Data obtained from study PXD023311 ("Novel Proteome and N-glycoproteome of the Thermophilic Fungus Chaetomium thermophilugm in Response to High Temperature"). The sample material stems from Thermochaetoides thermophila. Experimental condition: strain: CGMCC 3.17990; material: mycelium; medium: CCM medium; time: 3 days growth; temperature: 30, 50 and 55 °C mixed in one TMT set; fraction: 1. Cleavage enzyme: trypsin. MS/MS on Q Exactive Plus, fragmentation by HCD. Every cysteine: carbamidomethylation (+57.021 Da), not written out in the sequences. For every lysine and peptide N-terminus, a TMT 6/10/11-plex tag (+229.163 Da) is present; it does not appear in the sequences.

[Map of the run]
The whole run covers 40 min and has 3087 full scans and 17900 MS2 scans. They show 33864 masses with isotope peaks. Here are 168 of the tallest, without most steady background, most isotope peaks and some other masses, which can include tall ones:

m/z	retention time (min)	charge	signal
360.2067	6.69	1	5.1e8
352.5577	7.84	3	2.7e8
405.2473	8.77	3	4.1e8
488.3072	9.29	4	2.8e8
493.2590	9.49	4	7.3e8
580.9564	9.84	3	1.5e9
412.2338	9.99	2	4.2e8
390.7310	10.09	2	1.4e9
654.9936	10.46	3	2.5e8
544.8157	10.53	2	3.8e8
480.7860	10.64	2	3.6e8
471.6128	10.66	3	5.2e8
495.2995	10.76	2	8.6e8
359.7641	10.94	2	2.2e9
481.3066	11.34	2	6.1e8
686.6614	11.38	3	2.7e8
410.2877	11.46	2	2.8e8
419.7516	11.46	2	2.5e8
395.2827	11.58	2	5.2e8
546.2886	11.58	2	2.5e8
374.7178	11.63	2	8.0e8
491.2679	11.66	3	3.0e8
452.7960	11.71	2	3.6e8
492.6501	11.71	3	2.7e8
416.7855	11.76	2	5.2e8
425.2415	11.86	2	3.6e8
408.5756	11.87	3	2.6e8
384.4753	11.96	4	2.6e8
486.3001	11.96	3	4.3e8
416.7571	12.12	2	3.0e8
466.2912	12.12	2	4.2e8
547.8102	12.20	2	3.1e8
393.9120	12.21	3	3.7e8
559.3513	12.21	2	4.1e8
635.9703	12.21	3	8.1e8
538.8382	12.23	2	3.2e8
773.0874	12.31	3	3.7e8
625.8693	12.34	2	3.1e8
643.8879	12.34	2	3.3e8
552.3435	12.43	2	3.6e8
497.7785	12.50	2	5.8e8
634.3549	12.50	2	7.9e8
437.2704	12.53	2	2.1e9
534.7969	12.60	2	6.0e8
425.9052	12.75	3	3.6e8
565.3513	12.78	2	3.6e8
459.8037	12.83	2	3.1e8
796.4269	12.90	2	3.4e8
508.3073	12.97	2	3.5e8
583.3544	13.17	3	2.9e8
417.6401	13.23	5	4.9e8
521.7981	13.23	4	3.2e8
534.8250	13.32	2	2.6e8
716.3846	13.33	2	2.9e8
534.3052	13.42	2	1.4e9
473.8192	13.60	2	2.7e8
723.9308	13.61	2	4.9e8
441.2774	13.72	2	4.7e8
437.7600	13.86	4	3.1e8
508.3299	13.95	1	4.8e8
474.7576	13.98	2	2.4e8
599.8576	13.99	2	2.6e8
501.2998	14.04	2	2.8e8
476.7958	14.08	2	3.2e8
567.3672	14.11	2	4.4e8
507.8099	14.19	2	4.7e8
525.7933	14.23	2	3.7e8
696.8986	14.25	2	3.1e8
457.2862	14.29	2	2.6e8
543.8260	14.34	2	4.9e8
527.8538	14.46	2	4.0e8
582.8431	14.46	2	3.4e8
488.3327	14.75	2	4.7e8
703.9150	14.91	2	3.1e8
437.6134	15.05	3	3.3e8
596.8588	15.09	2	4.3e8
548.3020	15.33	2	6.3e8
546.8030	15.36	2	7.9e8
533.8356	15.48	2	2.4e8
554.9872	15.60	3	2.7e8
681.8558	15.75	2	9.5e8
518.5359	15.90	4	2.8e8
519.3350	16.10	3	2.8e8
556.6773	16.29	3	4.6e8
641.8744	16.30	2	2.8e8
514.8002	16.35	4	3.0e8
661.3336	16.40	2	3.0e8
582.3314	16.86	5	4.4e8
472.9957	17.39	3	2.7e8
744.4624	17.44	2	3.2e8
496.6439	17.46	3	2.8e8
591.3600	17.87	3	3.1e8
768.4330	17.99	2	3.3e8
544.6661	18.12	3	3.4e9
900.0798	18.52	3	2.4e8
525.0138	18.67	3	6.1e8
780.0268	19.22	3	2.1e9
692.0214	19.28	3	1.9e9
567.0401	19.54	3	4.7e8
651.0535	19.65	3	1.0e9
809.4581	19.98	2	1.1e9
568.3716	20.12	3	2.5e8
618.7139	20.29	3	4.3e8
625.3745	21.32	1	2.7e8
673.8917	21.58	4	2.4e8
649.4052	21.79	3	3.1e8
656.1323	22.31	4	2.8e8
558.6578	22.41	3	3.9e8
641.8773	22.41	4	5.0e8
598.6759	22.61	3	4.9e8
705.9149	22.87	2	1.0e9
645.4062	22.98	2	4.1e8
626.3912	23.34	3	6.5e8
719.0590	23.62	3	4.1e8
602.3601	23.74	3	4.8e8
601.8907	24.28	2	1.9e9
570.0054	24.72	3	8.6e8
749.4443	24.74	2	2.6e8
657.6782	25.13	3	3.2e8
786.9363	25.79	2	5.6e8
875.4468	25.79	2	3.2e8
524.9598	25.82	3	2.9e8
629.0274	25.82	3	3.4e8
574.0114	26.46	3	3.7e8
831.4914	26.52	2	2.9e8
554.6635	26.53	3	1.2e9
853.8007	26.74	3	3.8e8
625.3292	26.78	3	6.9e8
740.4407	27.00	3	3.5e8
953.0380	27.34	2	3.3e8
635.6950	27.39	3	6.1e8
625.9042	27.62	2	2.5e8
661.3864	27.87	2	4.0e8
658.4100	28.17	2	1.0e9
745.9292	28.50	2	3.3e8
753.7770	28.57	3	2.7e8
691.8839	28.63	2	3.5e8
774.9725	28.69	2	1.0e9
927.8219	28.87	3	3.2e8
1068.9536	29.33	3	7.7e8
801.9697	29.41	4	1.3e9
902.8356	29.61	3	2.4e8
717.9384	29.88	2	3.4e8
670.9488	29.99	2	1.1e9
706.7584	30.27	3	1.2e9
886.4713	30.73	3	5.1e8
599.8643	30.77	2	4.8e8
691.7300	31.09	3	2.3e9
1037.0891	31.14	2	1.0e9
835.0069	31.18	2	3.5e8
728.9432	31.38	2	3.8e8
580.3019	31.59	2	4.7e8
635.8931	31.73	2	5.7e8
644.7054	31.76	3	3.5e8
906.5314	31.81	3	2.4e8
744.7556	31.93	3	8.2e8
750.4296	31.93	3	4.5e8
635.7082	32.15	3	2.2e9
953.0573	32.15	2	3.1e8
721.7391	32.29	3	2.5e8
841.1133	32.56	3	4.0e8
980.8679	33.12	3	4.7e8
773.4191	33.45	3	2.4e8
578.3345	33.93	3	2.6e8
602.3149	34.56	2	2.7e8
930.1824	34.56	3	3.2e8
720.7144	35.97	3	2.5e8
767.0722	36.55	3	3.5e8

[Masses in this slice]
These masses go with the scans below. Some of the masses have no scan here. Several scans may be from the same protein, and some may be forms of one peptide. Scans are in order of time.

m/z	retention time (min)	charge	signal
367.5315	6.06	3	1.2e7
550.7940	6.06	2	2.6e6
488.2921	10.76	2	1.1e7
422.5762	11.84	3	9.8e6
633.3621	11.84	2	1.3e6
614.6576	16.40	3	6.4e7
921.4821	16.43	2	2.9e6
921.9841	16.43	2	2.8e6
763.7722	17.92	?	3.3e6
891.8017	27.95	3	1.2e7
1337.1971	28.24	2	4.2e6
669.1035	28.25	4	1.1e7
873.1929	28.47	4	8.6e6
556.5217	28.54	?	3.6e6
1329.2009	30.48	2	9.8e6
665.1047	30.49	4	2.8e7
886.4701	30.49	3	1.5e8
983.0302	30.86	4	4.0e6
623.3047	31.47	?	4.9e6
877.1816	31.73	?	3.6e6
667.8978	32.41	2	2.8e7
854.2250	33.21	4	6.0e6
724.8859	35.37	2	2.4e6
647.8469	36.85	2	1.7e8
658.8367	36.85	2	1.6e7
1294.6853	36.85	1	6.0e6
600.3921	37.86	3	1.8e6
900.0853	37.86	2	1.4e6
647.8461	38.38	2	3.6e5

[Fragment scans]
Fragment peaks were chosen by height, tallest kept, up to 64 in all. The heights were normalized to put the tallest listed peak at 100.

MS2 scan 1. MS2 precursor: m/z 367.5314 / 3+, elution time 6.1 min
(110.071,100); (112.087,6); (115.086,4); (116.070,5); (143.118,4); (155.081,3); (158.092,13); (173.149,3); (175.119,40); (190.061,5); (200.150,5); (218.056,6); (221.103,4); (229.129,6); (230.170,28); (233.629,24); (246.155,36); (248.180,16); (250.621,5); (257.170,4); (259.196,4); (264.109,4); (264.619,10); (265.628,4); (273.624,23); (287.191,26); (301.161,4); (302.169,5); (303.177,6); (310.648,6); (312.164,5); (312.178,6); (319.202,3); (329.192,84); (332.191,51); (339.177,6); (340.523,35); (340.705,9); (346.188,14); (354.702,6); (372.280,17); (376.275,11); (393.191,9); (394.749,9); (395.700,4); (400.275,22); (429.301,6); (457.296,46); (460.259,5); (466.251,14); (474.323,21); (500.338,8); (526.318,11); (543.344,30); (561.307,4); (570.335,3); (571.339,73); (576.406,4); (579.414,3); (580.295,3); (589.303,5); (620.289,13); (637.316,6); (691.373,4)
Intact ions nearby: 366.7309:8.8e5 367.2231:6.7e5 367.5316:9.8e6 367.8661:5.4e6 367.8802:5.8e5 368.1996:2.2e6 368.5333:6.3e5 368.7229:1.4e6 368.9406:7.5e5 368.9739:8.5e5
Possible identities:
1) GLGNHM[+15.9949]AR, 0.99
From: Uncharacterized protein (CTHT_0044120, G0S908, Chaetomium thermophilum)
Explained peaks:
110.071 immonium H
329.192 y3-CH4SO
571.339 b4
457.296 b3
175.119 y1
246.155 y2
543.344 a4
230.170 whole tag
287.191 b1
233.629 y4-CH4SO^2
400.275 b2
372.280 a2
466.251 y4-CH4SO
346.188 b5-NH3^2
158.092 y1-NH3
393.191 y3
637.316 y6-CH4SO
229.129 y2-NH3
112.087 immonium R-NH3
429.301 a3
354.702 b5^2
691.373 b5-NH3
259.196 a1
265.628 y4^2
580.295 y5-CH4SO

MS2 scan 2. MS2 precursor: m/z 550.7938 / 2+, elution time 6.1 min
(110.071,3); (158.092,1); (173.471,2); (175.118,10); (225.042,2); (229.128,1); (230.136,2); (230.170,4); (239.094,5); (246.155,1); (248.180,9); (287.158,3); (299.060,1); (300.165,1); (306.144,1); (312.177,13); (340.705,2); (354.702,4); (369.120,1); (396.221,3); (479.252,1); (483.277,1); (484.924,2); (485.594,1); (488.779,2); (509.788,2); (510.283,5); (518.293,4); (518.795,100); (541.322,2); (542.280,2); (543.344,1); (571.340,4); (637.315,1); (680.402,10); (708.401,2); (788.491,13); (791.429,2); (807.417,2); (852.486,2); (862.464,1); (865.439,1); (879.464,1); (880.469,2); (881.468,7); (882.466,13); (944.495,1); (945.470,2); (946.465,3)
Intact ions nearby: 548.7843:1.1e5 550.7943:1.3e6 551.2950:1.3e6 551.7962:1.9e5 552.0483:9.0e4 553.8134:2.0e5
The same neutral mass as scan 1, in a different charge state and at about the same time. Shared peaks include scan 1's b4, b5^2, y1 and y2.
Possible identities:
1) GLGNHM[+15.9949]AR, 0.90
From: Uncharacterized protein (CTHT_0044120, G0S908, Chaetomium thermophilum)
Explained peaks:
518.795 precursor-CH4SO^2
680.402 a5
175.118 y1
354.702 b5^2
571.340 b4
230.170 whole tag
110.071 immonium H
542.280 precursor-NH3^2
708.401 b5
791.429 b6-CH4SO
543.344 a4
246.155 y2
229.128 y2-NH3
158.092 y1-NH3
637.315 y6-CH4SO

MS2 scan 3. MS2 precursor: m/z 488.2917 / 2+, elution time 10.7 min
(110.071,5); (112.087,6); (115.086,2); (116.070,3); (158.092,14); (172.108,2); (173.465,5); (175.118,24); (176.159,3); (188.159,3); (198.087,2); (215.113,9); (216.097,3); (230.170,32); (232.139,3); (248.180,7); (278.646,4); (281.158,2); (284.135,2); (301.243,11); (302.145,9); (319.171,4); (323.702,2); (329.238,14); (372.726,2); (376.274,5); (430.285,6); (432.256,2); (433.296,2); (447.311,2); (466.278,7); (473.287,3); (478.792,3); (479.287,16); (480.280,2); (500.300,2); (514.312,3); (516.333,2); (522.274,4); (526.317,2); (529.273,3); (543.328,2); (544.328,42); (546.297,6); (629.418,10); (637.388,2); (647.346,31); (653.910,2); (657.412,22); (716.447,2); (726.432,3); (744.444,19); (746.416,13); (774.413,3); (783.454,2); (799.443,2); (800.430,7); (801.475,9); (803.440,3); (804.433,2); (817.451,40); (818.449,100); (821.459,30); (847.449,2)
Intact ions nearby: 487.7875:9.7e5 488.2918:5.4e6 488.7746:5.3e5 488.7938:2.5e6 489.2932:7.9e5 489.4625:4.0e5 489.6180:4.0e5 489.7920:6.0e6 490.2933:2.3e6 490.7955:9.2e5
Possible identities:
1) VTNISGR, 0.99
From: Uncharacterized protein (CTHT_0019620, G0S346, Chaetomium thermophilum)
Explained peaks:
544.328 b3
230.170 whole tag
647.346 y6
175.118 y1
657.412 b4
744.444 b5
479.287 precursor-H2O^2
158.092 y1-NH3
329.238 b1
301.243 a1
629.418 a4
302.145 y3-NH3
215.113 y2-NH3
112.087 immonium R-NH3
430.285 b2
546.297 y5
319.171 y3
216.097 internal TN
232.139 y2
529.273 y5-NH3
726.432 b5-H2O
432.256 y4
516.333 a3
783.454 b6-H2O
526.317 b3-H2O
716.447 a5
198.087 internal TN-H2O

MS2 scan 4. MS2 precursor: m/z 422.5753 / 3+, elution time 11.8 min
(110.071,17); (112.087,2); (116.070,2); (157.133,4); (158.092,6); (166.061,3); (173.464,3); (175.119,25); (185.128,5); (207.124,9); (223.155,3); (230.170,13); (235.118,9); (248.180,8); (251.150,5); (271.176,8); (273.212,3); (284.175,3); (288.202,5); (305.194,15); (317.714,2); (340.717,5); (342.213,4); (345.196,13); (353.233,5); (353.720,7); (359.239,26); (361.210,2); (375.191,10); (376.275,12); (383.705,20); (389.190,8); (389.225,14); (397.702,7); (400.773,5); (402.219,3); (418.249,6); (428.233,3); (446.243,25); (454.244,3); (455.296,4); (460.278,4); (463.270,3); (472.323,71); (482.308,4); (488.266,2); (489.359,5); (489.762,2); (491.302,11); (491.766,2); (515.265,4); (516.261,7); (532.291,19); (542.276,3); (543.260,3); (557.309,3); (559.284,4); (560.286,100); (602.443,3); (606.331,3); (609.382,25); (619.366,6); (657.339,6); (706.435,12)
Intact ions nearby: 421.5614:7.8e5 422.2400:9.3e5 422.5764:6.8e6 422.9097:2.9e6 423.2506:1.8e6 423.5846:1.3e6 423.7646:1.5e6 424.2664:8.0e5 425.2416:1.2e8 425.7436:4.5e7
Possible identities:
1) DTNPHLALR, 0.99
From: Putative iron-sulfur protein (CTHT_0071210, G0SFK9, Chaetomium thermophilum)
Explained peaks:
560.286 b3
472.323 y4
359.239 y3
446.243 b2
175.119 y1
609.382 y5
532.291 a3
110.071 immonium H
305.194 y5^2
230.170 whole tag
345.196 b1
706.435 y6
207.124 internal PH-CO
235.118 internal PH
271.176 y2-NH3
389.190 b5-NH3^2
397.702 b5^2
353.720 y6^2
418.249 a2
158.092 y1-NH3
657.339 b4
185.128 internal LA
288.202 y2
251.150 internal HL
455.296 y4-NH3
157.133 internal LA-CO
342.213 y3-NH3
428.233 b2-H2O
223.155 internal HL-CO
543.260 b3-NH3
542.276 b3-H2O
454.244 b6^2
489.762 b7^2
112.087 immonium R-NH3

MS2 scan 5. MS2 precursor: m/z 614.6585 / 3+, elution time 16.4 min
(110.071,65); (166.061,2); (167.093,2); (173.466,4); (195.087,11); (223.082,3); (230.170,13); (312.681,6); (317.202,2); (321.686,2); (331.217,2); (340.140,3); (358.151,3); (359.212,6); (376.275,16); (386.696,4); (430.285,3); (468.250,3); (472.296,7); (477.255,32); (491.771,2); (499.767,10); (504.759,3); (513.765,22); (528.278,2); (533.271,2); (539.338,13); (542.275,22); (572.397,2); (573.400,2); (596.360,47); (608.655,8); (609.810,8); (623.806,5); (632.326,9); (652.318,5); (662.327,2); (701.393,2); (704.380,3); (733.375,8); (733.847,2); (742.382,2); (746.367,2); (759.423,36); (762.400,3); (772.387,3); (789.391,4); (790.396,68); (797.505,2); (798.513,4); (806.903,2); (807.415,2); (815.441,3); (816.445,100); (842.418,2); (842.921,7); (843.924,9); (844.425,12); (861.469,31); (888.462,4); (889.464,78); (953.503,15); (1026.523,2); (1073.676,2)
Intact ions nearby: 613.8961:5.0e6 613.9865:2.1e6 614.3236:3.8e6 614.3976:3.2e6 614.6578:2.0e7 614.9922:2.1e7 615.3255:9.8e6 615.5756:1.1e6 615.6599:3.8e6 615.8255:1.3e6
Possible identities:
1) ELCTGVHGYGYK, 0.99
From: Peptidyl-prolyl cis-trans isomerase (CTHT_0055370, G0SBZ8, Chaetomium thermophilum)
Explained peaks:
816.445 y5
889.464 b6
790.396 b5
110.071 immonium H
596.360 y3
759.423 y4
477.255 y6^2
861.469 a6
513.765 b7^2
542.275 b8^2
376.275 y1
953.503 y6
230.170 whole tag
539.338 y2
195.087 internal HG
632.326 b3
733.375 b4
608.655 precursor-H2O^3
472.296 b2
359.212 b1
652.318 b10^2
623.806 b9^2
772.387 b5-H2O
358.151 internal HGY
504.759 b7-H2O^2
762.400 a5
742.382 y11^2
167.093 internal HG-CO
331.217 a1
1026.523 b7
733.847 b11^2
533.271 b8-H2O^2

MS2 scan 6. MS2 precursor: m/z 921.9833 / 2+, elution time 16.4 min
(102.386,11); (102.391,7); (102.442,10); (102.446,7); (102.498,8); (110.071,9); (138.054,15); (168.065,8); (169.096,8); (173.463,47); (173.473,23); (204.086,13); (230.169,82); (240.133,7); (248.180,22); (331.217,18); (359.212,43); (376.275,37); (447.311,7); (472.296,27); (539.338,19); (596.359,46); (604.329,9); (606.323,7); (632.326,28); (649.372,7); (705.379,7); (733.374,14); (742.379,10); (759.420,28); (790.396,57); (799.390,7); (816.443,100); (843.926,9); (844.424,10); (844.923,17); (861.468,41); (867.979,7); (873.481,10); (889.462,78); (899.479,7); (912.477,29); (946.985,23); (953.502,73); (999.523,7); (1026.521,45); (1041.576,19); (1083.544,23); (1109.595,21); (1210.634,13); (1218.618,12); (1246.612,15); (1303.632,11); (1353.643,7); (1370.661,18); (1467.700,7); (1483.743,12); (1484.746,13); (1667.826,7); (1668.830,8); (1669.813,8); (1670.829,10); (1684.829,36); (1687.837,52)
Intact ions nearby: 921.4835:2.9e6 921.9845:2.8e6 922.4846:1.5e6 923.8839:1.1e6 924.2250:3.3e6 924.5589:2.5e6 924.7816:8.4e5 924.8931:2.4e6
Possible identities:
1) ELCTGVHGYGYK isolated at M+1, 0.99
From: Peptidyl-prolyl cis-trans isomerase (CTHT_0055370, G0SBZ8, Chaetomium thermophilum)
Explained peaks:
816.443 y5
230.169 whole tag
889.462 b6
953.502 y6
790.396 b5
596.359 y3
1026.521 b7
359.212 b1
861.468 a6
376.275 y1
912.477 precursor-H2O^2
759.420 y4
632.326 b3
472.296 b2
1083.544 b8
1109.595 y8
539.338 y2
1370.661 y10
331.217 a1
1246.612 b9
733.374 b4
1484.746 y11 13C
1210.634 y9
1218.618 a9
1483.743 y11
1303.632 b10
742.379 y11^2
604.329 a3
110.071 immonium H
705.379 a4
1353.643 y10-NH3

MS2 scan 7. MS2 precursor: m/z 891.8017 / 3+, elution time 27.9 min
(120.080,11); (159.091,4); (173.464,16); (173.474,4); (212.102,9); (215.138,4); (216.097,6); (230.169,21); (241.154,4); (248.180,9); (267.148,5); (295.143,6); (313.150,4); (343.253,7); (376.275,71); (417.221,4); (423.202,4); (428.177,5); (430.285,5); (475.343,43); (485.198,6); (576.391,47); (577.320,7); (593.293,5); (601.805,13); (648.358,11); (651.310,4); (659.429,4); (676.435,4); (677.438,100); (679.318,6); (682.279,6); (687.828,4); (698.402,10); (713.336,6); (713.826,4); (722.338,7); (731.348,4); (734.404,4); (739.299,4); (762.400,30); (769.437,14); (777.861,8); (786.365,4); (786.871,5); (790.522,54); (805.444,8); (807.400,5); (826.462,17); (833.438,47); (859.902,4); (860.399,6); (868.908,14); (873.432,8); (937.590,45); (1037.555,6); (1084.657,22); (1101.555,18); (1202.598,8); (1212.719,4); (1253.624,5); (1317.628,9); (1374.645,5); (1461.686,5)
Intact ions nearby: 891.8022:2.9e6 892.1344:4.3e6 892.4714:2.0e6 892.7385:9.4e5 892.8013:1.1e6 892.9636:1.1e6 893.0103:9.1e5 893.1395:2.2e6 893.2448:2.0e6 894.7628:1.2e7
Possible identities:
1) LSM[+15.9949]ANAGPNTN[+0.9840]GSQFFITTVK, 0.99
From: Peptidyl-prolyl cis-trans isomerase (CTHT_0055370, G0SBZ8, Chaetomium thermophilum)
Explained peaks:
677.438 y4
376.275 y1
790.522 y5
833.438 b6
576.391 y3
937.590 y6
475.343 y2
762.400 b5
1084.657 y7
230.169 whole tag
1101.555 b9
826.462 b7-CH4SO
769.437 b6-CH4SO
648.358 b4
120.080 immonium F
698.402 b5-CH4SO
212.102 internal PN
1317.628 b11
1202.598 b10
805.444 a6
873.432 b7-NH3
577.320 b3
343.253 b1
1037.555 b9-CH4SO
216.097 internal NT
485.198 internal PNTN[+0.9840]G
295.143 internal FF
267.148 internal FF-CO
1253.624 b11-CH4SO
428.177 internal PNTN[+0.9840]
1461.686 b13
430.285 b2
1374.645 b12
734.404 a5
215.138 internal IT
659.429 y4-H2O
313.150 internal PNT
1212.719 y8
423.202 internal QFF

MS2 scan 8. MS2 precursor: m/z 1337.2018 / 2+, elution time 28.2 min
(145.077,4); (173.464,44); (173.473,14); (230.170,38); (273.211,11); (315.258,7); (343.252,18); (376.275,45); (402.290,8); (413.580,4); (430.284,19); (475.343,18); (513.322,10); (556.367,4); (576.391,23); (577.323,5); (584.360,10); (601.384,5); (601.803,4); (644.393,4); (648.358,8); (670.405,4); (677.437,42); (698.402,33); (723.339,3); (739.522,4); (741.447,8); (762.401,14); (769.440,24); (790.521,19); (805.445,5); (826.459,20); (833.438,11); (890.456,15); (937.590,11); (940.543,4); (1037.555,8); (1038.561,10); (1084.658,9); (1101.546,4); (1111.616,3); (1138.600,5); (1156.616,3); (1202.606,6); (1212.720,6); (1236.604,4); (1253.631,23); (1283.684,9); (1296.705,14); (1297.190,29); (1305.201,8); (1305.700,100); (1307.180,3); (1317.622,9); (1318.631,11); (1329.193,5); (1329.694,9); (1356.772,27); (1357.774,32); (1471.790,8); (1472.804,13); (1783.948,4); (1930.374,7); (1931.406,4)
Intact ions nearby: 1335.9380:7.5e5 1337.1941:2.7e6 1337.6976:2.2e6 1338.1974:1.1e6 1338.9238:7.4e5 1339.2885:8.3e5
Same neutral mass as scan 7, at another charge and at about the same time. The peaks in common include scan 7's y1, y2, y3, y4, y5, y6, y7 and y8.
Possible identities:
1) LSM[+15.9949]ANAGPNTN[+0.9840]GSQFFITTVK, 0.90
From: Peptidyl-prolyl cis-trans isomerase (CTHT_0055370, G0SBZ8, Chaetomium thermophilum)
Explained peaks:
376.275 y1
677.437 y4
230.170 whole tag
698.402 b5-CH4SO
1357.774 y10 13C
1356.772 y10
769.440 b6-CH4SO
1253.631 b11-CH4SO
576.391 y3
826.459 b7-CH4SO
790.521 y5
430.284 b2
475.343 y2
343.252 b1
890.456 b7
762.401 b5
1472.804 y11 13C
1318.631 b11 13C
833.438 b6
937.590 y6
513.322 b3-CH4SO
584.360 b4-CH4SO
1317.622 b11
1084.658 y7
402.290 a2
1305.201 precursor-CH4SO^2
1471.790 y11
648.358 b4
1037.555 b9-CH4SO
315.258 a1
1202.606 b10
1212.720 y8
805.445 a6
1138.600 b10-CH4SO
577.323 b3
1101.546 b9
1783.948 y14

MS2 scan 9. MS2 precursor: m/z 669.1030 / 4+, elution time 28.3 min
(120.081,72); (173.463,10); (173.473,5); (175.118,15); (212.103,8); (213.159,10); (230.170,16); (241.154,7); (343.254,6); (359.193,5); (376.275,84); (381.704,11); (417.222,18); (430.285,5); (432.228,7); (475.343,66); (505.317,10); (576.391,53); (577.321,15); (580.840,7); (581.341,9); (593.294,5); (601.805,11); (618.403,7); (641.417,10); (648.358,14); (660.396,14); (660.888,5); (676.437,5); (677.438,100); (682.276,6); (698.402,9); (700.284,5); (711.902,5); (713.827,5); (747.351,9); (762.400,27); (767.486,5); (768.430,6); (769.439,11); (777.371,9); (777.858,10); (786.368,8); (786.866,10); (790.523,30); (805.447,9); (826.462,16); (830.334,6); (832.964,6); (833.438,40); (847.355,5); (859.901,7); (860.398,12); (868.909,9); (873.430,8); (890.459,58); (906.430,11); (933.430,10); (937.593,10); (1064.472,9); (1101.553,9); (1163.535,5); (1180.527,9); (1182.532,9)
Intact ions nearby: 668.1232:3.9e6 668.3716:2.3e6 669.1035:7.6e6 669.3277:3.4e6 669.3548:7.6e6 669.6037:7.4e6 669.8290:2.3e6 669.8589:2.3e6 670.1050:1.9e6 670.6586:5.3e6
Same neutral mass as scan 7, in a different charge state and at about the same time. The peaks in common include scan 7's b6, b9, y1, y2, y3, y4, y5 and y6.
Possible identities:
1) LSM[+15.9949]ANAGPNTN[+0.9840]GSQFFITTVK, 0.85
From: Peptidyl-prolyl cis-trans isomerase (CTHT_0055370, G0SBZ8, Chaetomium thermophilum)
Explained peaks:
677.438 y4
376.275 y1
120.081 immonium F
475.343 y2
890.459 b7
576.391 y3
833.438 b6
790.523 y5
762.400 b5
230.170 whole tag
826.462 b7-CH4SO
577.321 b3
648.358 b4
769.439 b6-CH4SO
937.593 y6
698.402 b5-CH4SO
805.447 a6
1101.553 b9
212.103 internal PN
873.430 b7-NH3
343.254 b1
430.285 b2

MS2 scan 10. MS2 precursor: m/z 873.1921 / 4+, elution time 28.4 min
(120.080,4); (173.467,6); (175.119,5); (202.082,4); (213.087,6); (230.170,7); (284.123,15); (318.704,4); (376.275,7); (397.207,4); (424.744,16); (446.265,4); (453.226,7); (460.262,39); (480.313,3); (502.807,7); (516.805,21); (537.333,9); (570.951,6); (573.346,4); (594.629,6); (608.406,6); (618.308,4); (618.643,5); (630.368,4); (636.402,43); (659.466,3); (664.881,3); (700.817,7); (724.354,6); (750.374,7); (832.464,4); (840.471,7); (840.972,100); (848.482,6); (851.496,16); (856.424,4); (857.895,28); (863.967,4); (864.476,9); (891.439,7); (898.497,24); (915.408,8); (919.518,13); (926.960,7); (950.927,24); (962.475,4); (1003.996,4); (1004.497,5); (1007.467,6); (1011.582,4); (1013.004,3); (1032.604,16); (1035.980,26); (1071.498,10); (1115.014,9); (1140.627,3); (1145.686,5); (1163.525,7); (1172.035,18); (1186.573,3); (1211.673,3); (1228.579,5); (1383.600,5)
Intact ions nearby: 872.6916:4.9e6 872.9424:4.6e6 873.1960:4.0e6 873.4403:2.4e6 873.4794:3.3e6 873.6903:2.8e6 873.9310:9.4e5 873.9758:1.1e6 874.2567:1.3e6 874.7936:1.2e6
Possible identities:
1) IHGVPDALINSAGIADSNIPAETYDRDMFR isolated at M+2, 0.99
From: Uncharacterized protein (CTHT_0044120, G0S908, Chaetomium thermophilum)
Explained peaks:
636.402 b4
460.262 b7^2
857.895 y14^2
1035.980 y18^2
950.927 y16^2
516.805 b8^2
1172.035 y21^2
424.744 b6^2
1032.604 b8
284.123 internal PDA
919.518 b7
1071.498 y19^2
537.333 b3
1115.014 y20^2
915.408 y15^2
700.817 y11^2
453.226 y3
1163.525 y21-NH3^2
230.170 whole tag
213.087 internal PD
724.354 y5
848.482 b6
1007.467 y17^2
608.406 a4
175.119 y1
1383.600 y11-NH3
1145.686 b9
1228.579 y22^2
318.704 b4^2
630.368 b10^2
397.207 internal PDAL
202.082 internal NS
120.080 immonium F
573.346 b9^2
664.881 b11-H2O^2
480.313 b2

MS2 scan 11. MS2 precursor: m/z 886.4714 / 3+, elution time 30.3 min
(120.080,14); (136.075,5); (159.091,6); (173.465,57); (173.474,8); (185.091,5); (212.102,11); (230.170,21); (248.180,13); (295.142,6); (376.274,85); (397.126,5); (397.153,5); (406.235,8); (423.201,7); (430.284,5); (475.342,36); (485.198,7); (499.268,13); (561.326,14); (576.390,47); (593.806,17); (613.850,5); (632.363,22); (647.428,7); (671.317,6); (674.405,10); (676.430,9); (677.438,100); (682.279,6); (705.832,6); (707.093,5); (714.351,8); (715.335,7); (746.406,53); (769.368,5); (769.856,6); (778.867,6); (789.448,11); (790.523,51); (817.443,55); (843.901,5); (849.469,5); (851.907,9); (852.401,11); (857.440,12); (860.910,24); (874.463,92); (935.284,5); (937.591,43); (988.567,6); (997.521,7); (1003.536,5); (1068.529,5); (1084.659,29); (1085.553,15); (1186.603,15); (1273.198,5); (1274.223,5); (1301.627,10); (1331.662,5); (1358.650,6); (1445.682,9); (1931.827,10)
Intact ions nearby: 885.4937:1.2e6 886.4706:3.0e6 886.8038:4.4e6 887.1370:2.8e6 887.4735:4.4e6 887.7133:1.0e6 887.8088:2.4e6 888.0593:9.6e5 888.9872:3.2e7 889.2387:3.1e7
Relative to scan 9, this peptide measures about 15.99 Da lighter. The peaks in common include that scan's b2, y1, y2, y3, y4, y5 and y6. Shifted by that mass: scan 9's b3 to 561.326, b4 to 632.363, b5 to 746.406, b6 to 817.443, b7 to 874.463.
Possible identities:
1) LSMANAGPNTN[+0.9840]GSQFFITTVK, 0.98
From: Peptidyl-prolyl cis-trans isomerase (CTHT_0055370, G0SBZ8, Chaetomium thermophilum)
Explained peaks:
677.438 y4
874.463 b7
376.274 y1
817.443 b6
746.406 b5
790.523 y5
576.390 y3
937.591 y6
475.342 y2
1084.659 y7
632.363 b4
230.170 whole tag
1186.603 b10
1085.553 b9
120.080 immonium F
561.326 b3
857.440 b7-NH3
212.102 internal PN
789.448 a6
1301.627 b11
1445.682 b13
423.201 internal QFF
485.198 internal PNTN[+0.9840]G
1358.650 b12
295.142 internal FF
1068.529 b9-NH3
430.284 b2

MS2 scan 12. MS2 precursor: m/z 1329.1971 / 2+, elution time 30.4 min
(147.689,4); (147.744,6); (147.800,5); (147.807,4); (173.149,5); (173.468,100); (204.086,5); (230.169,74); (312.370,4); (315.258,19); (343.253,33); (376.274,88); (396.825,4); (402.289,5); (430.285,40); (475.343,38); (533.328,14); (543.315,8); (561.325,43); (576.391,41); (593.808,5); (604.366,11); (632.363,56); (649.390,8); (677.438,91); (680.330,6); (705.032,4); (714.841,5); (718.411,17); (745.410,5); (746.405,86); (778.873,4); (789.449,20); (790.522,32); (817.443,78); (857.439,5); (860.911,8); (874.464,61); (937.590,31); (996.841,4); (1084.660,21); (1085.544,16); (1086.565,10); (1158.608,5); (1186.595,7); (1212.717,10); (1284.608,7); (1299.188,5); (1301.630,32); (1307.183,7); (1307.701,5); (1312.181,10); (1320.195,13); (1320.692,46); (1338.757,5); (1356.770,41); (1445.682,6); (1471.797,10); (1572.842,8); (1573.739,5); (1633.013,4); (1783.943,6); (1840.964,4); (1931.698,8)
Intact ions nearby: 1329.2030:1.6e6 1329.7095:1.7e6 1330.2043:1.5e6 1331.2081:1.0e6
The same neutral mass as scan 11, at another charge and at about the same time. The peaks in common include scan 11's b13, y1, y2, y3, y4, y5, y6 and y7.
Possible identities:
1) LSMANAGPNTN[+0.9840]GSQFFITTVK, 0.99
From: Peptidyl-prolyl cis-trans isomerase (CTHT_0055370, G0SBZ8, Chaetomium thermophilum)
Explained peaks:
677.438 y4
376.274 y1
746.405 b5
817.443 b6
230.169 whole tag
874.464 b7
632.363 b4
1320.692 precursor-NH3^2
561.325 b3
576.391 y3
1356.770 y10
430.285 b2
475.343 y2
343.253 b1
1301.630 b11
790.522 y5
937.590 y6
1084.660 y7
789.449 a6
315.258 a1
718.411 a5
533.328 a3
1320.195 precursor-H2O^2
604.366 a4
1471.797 y11
1212.717 y8
543.315 b3-H2O
1572.842 y12
1284.608 b11-NH3
1783.943 y14
1445.682 b13
402.289 a2
857.439 b7-NH3
1338.757 y10-H2O
1573.739 b14
1840.964 y15

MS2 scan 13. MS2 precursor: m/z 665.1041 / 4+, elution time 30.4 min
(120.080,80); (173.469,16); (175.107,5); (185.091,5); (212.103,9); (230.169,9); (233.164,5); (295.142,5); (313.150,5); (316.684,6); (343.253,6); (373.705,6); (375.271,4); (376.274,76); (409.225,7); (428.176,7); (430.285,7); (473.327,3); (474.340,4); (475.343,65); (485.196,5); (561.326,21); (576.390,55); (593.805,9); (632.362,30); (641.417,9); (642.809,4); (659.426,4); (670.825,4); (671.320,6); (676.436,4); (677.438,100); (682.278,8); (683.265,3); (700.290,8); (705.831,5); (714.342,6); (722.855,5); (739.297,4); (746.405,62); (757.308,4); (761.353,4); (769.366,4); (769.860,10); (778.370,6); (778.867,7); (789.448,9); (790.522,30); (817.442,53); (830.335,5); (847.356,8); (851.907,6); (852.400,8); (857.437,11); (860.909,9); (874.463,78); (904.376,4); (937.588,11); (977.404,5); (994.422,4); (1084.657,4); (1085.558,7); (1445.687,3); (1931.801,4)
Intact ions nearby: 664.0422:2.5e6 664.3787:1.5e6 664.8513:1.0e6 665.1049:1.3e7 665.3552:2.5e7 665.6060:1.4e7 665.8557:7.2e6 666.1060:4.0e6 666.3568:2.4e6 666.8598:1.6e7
The same neutral mass as scan 11, at another charge and at about the same time. Recurring here: scan 11's b13, y1, y2, y3, y4, y5, y6 and y7.
Possible identities:
1) LSMANAGPNTN[+0.9840]GSQFFITTVK, 0.85
From: Peptidyl-prolyl cis-trans isomerase (CTHT_0055370, G0SBZ8, Chaetomium thermophilum)
Explained peaks:
677.438 y4
120.080 immonium F
874.463 b7
376.274 y1
475.343 y2
746.405 b5
576.390 y3
817.442 b6
632.362 b4
790.522 y5
561.326 b3
857.437 b7-NH3
937.588 y6
212.103 internal PN
230.169 whole tag
789.448 a6
1085.558 b9
428.176 internal PNTN[+0.9840]
430.285 b2
343.253 b1
485.196 internal PNTN[+0.9840]G
313.150 internal PNT
295.142 internal FF
1084.657 y7
659.426 y4-H2O
1445.687 b13

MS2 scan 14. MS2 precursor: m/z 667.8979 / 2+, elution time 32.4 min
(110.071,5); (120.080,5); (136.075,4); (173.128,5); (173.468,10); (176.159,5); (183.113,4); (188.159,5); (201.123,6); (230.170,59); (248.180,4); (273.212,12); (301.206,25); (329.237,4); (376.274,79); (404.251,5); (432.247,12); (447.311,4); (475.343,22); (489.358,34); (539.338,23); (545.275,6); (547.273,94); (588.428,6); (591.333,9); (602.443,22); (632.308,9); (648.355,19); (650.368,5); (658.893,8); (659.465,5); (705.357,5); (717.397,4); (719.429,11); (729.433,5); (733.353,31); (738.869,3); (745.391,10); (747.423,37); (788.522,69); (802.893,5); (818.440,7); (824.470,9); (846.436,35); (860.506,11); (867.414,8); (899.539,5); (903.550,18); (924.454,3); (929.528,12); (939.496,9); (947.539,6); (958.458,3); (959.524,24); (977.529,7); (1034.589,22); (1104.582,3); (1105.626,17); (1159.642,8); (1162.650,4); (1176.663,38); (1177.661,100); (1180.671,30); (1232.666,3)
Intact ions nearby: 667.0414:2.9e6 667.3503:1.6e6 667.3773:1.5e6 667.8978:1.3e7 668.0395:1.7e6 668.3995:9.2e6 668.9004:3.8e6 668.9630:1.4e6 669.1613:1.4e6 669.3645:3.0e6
Possible identities:
1) AMDWLLK, 0.99
From: Uncharacterized protein (CTHT_0019620, G0S346, Chaetomium thermophilum)
Explained peaks:
547.273 b3
376.274 y1
788.522 y4
230.170 whole tag
846.436 b5
489.358 y2
733.353 b4
301.206 b1
959.524 b6
1034.589 y6
602.443 y3
903.550 y5
432.247 b2
273.212 a1
658.893 precursor-H2O^2
818.440 a5
404.251 a2
705.357 a4
Further peaks fit a co-eluting peptide: VFDGVISIDGVEYK [z=3] - y2 539.338, b3 591.333, b4 648.355, b5 747.423, y5 824.470, b6 860.506, y6 939.496, b7 947.539, b10 1232.666

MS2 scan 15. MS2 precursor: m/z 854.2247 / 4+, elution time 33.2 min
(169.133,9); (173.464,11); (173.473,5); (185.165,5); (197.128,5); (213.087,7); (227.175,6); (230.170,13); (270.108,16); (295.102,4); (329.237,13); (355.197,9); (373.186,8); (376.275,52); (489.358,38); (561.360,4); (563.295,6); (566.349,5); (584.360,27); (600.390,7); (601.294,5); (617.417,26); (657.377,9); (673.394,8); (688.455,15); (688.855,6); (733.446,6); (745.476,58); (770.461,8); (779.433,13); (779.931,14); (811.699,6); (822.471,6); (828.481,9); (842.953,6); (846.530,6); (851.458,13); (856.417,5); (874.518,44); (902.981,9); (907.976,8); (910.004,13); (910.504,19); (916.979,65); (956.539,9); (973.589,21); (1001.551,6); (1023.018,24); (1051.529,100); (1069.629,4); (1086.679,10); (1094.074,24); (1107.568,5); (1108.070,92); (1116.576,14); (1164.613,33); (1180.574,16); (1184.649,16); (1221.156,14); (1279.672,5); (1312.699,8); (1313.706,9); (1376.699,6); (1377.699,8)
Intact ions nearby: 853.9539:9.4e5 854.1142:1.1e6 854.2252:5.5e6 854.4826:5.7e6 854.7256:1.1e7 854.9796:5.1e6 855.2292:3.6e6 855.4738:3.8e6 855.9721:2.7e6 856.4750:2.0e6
Possible identities:
1) AFLTALSQQRPDGSMPDGIILVEGAQLK, 0.99
From: Uncharacterized protein (CTHT_0019620, G0S346, Chaetomium thermophilum)
Explained peaks:
1051.529 b18^2
1108.070 b19^2
916.979 b15^2
745.476 y5
376.275 y1
874.518 y6
489.358 y2
1164.613 b20^2
617.417 y3
1023.018 b17^2
973.589 y7
270.108 internal PDG
688.455 y4
779.931 b12^2 13C
1221.156 b21^2
779.433 b12^2
230.170 whole tag
851.458 b14^2
1086.679 y8
907.976 b15-H2O^2
673.394 b10^2
213.087 internal PD
846.530 b6
733.446 b5
227.175 internal II
842.953 b14-NH3^2
561.360 b3

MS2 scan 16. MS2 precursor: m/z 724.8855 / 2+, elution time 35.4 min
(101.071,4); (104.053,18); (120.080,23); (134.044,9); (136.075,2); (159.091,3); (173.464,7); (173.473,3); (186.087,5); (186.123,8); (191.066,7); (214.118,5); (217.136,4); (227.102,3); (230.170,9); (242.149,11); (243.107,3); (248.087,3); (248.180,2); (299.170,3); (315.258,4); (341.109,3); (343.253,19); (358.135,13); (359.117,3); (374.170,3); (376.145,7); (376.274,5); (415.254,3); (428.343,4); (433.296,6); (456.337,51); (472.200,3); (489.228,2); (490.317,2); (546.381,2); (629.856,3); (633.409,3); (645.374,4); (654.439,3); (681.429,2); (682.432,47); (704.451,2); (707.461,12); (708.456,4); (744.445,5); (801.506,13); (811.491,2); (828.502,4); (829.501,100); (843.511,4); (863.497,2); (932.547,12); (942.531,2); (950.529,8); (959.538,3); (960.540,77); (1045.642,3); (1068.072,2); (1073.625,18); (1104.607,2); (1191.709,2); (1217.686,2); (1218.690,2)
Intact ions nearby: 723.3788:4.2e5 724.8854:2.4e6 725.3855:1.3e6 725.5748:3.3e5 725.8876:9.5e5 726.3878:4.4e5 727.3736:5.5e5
Possible identities:
1) IIPEFMLQGGD, 0.99
From: Peptidyl-prolyl cis-trans isomerase (CTHT_0055370, G0SBZ8, Chaetomium thermophilum)
Explained peaks:
829.501 b5
960.540 b6
456.337 b2
682.432 b4
120.080 immonium F
343.253 b1
104.053 immonium M
1073.625 b7
801.506 a5
358.135 y4-H2O
932.547 a6
242.149 internal LQ
230.170 whole tag
134.044 y1
191.066 y2
376.145 y4
186.087 internal QG
315.258 a1
101.071 immonium Q
428.343 a2
374.170 internal PEF
654.439 a4
248.087 y3
243.107 internal QGG
359.117 y4-NH3
472.200 y5-NH3
299.170 internal LQG
227.102 internal PE
811.491 b5-H2O
942.531 b6-H2O
489.228 y5

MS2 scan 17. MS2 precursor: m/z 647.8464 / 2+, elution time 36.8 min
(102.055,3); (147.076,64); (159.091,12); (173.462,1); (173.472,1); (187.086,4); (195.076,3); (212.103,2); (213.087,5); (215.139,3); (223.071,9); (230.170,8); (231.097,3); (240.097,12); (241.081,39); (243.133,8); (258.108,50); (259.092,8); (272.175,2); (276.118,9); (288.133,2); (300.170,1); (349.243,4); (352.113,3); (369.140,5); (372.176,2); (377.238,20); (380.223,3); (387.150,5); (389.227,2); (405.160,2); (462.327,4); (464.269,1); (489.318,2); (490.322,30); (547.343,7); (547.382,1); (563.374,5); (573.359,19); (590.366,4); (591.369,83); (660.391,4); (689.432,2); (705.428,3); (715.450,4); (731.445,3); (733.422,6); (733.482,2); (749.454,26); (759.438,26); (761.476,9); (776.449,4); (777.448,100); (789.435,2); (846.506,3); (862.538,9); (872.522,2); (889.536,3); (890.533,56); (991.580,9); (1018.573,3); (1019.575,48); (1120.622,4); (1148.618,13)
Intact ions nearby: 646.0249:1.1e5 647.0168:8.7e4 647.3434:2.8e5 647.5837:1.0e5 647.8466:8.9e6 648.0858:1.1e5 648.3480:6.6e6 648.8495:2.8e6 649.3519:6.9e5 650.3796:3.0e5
Possible identities:
1) FLTWLEEQ, 0.99
From: Cytochrome c oxidase subunit 2 (CTHT_m000310, G1DJA1, Chaetomium thermophilum)
Explained peaks:
777.448 b4
591.369 b3
147.076 y1
890.533 b5
258.108 y2-H2O
1019.575 b6
490.322 b2
759.438 b4-H2O
749.454 a4
377.238 b1
573.359 b3-H2O
1148.618 b7
159.091 immonium W
862.538 a5
991.580 a6
276.118 y2
243.133 internal LE
259.092 y2-NH3
230.170 whole tag
387.150 y3-H2O
563.374 a3
349.243 a1
462.327 a2
1120.622 a7
102.055 immonium E
215.139 internal LT
272.175 internal WL-CO
372.176 internal LEE
288.133 internal TW
405.160 y3
872.522 b5-H2O
300.170 internal WL

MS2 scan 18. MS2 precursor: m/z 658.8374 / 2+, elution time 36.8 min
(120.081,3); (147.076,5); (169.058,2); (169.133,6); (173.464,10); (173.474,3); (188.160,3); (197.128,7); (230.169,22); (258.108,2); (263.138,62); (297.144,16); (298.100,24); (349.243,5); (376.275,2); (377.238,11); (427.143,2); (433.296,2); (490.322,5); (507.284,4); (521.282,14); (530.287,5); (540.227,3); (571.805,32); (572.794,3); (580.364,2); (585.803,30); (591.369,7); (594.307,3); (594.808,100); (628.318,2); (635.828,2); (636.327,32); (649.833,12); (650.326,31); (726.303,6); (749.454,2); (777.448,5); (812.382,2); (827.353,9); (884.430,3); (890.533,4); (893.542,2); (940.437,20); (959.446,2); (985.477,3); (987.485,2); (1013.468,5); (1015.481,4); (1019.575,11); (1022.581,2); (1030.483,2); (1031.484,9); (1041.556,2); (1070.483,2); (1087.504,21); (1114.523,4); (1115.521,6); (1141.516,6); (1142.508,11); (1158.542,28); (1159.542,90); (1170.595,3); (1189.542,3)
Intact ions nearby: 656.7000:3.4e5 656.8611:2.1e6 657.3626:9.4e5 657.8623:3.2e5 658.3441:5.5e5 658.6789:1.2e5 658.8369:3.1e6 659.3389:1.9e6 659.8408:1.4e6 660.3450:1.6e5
Against scan 17, the neutral mass is about 21.98 Da heavier. Shared peaks include scan 17's b1, b2, b3, b4, b5, b6 and y1. Shifted by that mass: that scan's b7 to 1170.595, y2 to 298.100, y3 to 427.143.
Possible identities:
1) FLTWLEEQ, carrying a sodium ion in place of a proton (+21.982 Da) at an undetermined site, 0.90
From: Cytochrome c oxidase subunit 2 (CTHT_m000310, G1DJA1, Chaetomium thermophilum)
Explained peaks:
650.326 precursor-NH3^2
298.100 y2
230.169 whole tag
940.437 y7
649.833 precursor-H2O^2
377.238 b1
1019.575 b6
827.353 y6
591.369 b3
726.303 y5
777.448 b4
349.243 a1
490.322 b2
147.076 y1
890.533 b5
1170.595 b7
540.227 y4
120.081 immonium F
427.143 y3
749.454 a4

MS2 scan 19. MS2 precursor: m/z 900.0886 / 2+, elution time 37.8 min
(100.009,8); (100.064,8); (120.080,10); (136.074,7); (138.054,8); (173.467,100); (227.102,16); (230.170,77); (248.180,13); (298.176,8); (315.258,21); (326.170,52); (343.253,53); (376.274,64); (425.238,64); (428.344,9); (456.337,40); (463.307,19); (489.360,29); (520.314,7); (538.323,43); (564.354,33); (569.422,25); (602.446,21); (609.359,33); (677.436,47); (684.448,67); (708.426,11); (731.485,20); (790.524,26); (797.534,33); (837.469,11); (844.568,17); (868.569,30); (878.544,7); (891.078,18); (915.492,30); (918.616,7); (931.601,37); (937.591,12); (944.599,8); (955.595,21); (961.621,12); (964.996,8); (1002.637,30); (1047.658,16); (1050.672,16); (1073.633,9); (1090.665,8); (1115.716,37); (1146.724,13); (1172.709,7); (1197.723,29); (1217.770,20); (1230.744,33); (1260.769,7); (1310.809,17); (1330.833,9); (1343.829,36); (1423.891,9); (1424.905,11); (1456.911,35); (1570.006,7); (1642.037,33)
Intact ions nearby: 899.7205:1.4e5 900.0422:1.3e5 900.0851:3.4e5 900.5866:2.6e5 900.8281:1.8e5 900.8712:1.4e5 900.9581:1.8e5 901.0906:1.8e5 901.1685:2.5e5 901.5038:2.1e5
Possible identities:
1) IILDLASLELLK, 0.99
From: Putative iron-sulfur protein (CTHT_0071210, G0SFK9, Chaetomium thermophilum)
Explained peaks:
230.170 whole tag
684.448 b4
376.274 y1
343.253 b1
456.337 b2
1115.716 y8
931.601 y6
1343.829 y10
1456.911 y11
1230.744 y9
797.534 b5
1002.637 y7
868.569 b6
489.360 y2
1197.723 b9
569.422 b3
602.446 y3
315.258 a1
955.595 b7
731.485 y4
891.078 precursor-H2O^2
1310.809 b10
844.568 y5
1050.672 b8-H2O
937.591 b7-H2O
1424.905 b11 13C
1423.891 b11
428.344 a2

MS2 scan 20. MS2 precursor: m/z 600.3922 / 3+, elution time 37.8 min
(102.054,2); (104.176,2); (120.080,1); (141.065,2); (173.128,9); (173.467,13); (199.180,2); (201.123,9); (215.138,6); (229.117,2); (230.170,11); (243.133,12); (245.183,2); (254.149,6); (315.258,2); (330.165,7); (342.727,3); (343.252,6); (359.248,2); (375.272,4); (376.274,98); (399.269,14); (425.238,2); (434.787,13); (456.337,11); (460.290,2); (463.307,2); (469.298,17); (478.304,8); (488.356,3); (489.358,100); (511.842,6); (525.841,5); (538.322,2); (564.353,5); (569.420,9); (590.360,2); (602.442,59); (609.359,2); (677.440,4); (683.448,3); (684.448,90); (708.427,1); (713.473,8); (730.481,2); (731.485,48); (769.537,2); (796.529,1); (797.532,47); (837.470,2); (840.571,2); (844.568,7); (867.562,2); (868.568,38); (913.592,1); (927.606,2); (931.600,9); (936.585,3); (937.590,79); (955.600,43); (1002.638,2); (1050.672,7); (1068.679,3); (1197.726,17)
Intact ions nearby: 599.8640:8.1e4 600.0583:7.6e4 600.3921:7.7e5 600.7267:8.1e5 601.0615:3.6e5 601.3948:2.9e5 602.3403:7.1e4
Same neutral mass as scan 19, at another charge and at about the same time. Recurring here: that scan's b9, y1, y2, y3, y4, y5, y6 and y7.
Possible identities:
1) IILDLASLELLK, 0.99
From: Putative iron-sulfur protein (CTHT_0071210, G0SFK9, Chaetomium thermophilum)
Explained peaks:
489.358 y2
376.274 y1
684.448 b4
937.590 b7-H2O
602.442 y3
731.485 y4
797.532 b5
955.600 b7
868.568 b6
1197.726 b9
469.298 internal LELL
243.133 internal LE
230.170 whole tag
456.337 b2
931.600 y6
201.123 internal SL
173.128 internal SL-CO
569.420 b3
713.473 y4-H2O
1050.672 b8-H2O
844.568 y5
330.165 internal SLE
343.252 b1
215.138 internal LE-CO
1068.679 b8
229.117 internal LD
927.606 a7
102.054 immonium E
245.183 y2^2
315.258 a1
840.571 a6
1002.638 y7
769.537 a5
359.248 y1-NH3
913.592 y6-H2O

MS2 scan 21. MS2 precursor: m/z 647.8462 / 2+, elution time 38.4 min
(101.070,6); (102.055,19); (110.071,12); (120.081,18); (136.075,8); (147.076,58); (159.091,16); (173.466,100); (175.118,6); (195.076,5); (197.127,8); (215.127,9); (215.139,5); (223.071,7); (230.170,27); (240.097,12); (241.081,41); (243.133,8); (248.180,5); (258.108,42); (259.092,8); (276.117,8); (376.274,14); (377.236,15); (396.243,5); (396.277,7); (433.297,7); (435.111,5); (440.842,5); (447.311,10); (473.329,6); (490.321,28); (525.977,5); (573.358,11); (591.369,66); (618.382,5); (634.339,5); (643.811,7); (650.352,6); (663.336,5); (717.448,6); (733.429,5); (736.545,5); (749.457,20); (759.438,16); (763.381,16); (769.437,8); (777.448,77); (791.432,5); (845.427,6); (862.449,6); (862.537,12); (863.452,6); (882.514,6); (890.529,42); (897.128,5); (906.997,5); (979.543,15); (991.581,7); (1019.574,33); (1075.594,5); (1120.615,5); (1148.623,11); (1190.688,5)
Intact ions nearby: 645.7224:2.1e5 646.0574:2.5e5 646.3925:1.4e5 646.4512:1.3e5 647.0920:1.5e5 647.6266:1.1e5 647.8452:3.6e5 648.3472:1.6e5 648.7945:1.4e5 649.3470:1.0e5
Same precursor as scan 17, but 2 min later. Shared peaks include scan 17's b2, b3, b4, b5, b6, b7, y1 and y2.
Possible identities:
1) FLTWLEEQ, 0.99
From: Cytochrome c oxidase subunit 2 (CTHT_m000310, G1DJA1, Chaetomium thermophilum)
Explained peaks:
777.448 b4
591.369 b3
147.076 y1
258.108 y2-H2O
890.529 b5
1019.574 b6
490.321 b2
230.170 whole tag
749.457 a4
102.055 immonium E
120.081 immonium F
759.438 b4-H2O
159.091 immonium W
377.236 b1
862.537 a5
573.358 b3-H2O
1148.623 b7
259.092 y2-NH3
276.117 y2
243.133 internal LE
197.127 internal LT-H2O
991.581 a6
101.070 immonium Q
1120.615 a7
215.139 internal LT
Further peaks fit a co-eluting peptide: DAAFEVQVGLHELTGHGCGK [z=4] - y1 376.274, y2 433.297, b4 634.339, y4 650.352, b5 763.381, b6 862.449

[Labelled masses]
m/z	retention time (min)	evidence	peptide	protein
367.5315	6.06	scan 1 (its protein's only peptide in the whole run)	GLGNHM[+15.9949]AR	Uncharacterized protein (G0S908) (rests on one peptide)
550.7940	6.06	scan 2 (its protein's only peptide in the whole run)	GLGNHM[+15.9949]AR	Uncharacterized protein (G0S908) (rests on one peptide)
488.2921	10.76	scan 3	VTNISGR	Uncharacterized protein (G0S346)
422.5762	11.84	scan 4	DTNPHLALR	Putative iron-sulfur protein (G0SFK9)
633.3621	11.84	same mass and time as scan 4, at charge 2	DTNPHLALR	Putative iron-sulfur protein (G0SFK9)
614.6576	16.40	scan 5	ELCTGVHGYGYK	Peptidyl-prolyl cis-trans isomerase (G0SBZ8)
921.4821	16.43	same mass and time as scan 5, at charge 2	ELCTGVHGYGYK	Peptidyl-prolyl cis-trans isomerase (G0SBZ8)
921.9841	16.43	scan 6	ELCTGVHGYGYK isolated at M+1	Peptidyl-prolyl cis-trans isomerase (G0SBZ8)
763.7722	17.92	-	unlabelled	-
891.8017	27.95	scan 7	LSM[+15.9949]ANAGPNTN[+0.9840]GSQFFITTVK	Peptidyl-prolyl cis-trans isomerase (G0SBZ8)
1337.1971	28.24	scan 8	LSM[+15.9949]ANAGPNTN[+0.9840]GSQFFITTVK	Peptidyl-prolyl cis-trans isomerase (G0SBZ8)
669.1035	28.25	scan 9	LSM[+15.9949]ANAGPNTN[+0.9840]GSQFFITTVK	Peptidyl-prolyl cis-trans isomerase (G0SBZ8)
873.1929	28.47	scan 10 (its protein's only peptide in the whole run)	IHGVPDALINSAGIADSNIPAETYDRDMFR isolated at M+2	Uncharacterized protein (G0S908) (rests on one peptide)
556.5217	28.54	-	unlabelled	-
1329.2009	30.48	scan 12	LSMANAGPNTN[+0.9840]GSQFFITTVK	Peptidyl-prolyl cis-trans isomerase (G0SBZ8)
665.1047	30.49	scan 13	LSMANAGPNTN[+0.9840]GSQFFITTVK	Peptidyl-prolyl cis-trans isomerase (G0SBZ8)
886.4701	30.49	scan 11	LSMANAGPNTN[+0.9840]GSQFFITTVK	Peptidyl-prolyl cis-trans isomerase (G0SBZ8)
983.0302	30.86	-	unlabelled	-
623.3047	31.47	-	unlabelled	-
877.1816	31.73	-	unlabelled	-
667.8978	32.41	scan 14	AMDWLLK	Uncharacterized protein (G0S346)
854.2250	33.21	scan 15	AFLTALSQQRPDGSMPDGIILVEGAQLK	Uncharacterized protein (G0S346)
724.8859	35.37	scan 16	IIPEFMLQGGD	Peptidyl-prolyl cis-trans isomerase (G0SBZ8)
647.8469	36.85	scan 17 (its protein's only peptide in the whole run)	FLTWLEEQ	Cytochrome c oxidase subunit 2 (G1DJA1) (rests on one peptide)
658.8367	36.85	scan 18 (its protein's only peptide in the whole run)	FLTWLEEQ, carrying a sodium ion in place of a proton (+21.982 Da) at an undetermined site	Cytochrome c oxidase subunit 2 (G1DJA1) (rests on one peptide)
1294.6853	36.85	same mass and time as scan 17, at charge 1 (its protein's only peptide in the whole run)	FLTWLEEQ	Cytochrome c oxidase subunit 2 (G1DJA1) (rests on one peptide)
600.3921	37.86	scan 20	IILDLASLELLK	Putative iron-sulfur protein (G0SFK9)
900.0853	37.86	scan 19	IILDLASLELLK	Putative iron-sulfur protein (G0SFK9)
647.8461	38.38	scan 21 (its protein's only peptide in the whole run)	FLTWLEEQ	Cytochrome c oxidase subunit 2 (G1DJA1) (rests on one peptide)

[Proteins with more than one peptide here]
- Scans 1, 2 and 10: 2 peptides of Uncharacterized protein (CTHT_0044120, G0S908, Chaetomium thermophilum). These scans cover residues 96-103 and 161-190 of its 334 residues.
- Scans 3, 14 and 15: 3 peptides of Uncharacterized protein (CTHT_0019620, G0S346, Chaetomium thermophilum). These scans cover residues 149-155, 374-401 and 452-458 of its 569 residues.
- Scans 4, 19 and 20: 2 peptides of Putative iron-sulfur protein (CTHT_0071210, G0SFK9, Chaetomium thermophilum). These scans cover residues 710-718 and 784-795 of its 832 residues.
- Scans 5, 6, 7, 8, 9, 11, 12, 13 and 16: 3 peptides of Peptidyl-prolyl cis-trans isomerase (CTHT_0055370, G0SBZ8, Chaetomium thermophilum). These scans cover residues 99-110, 117-127 and 159-179 of its 230 residues.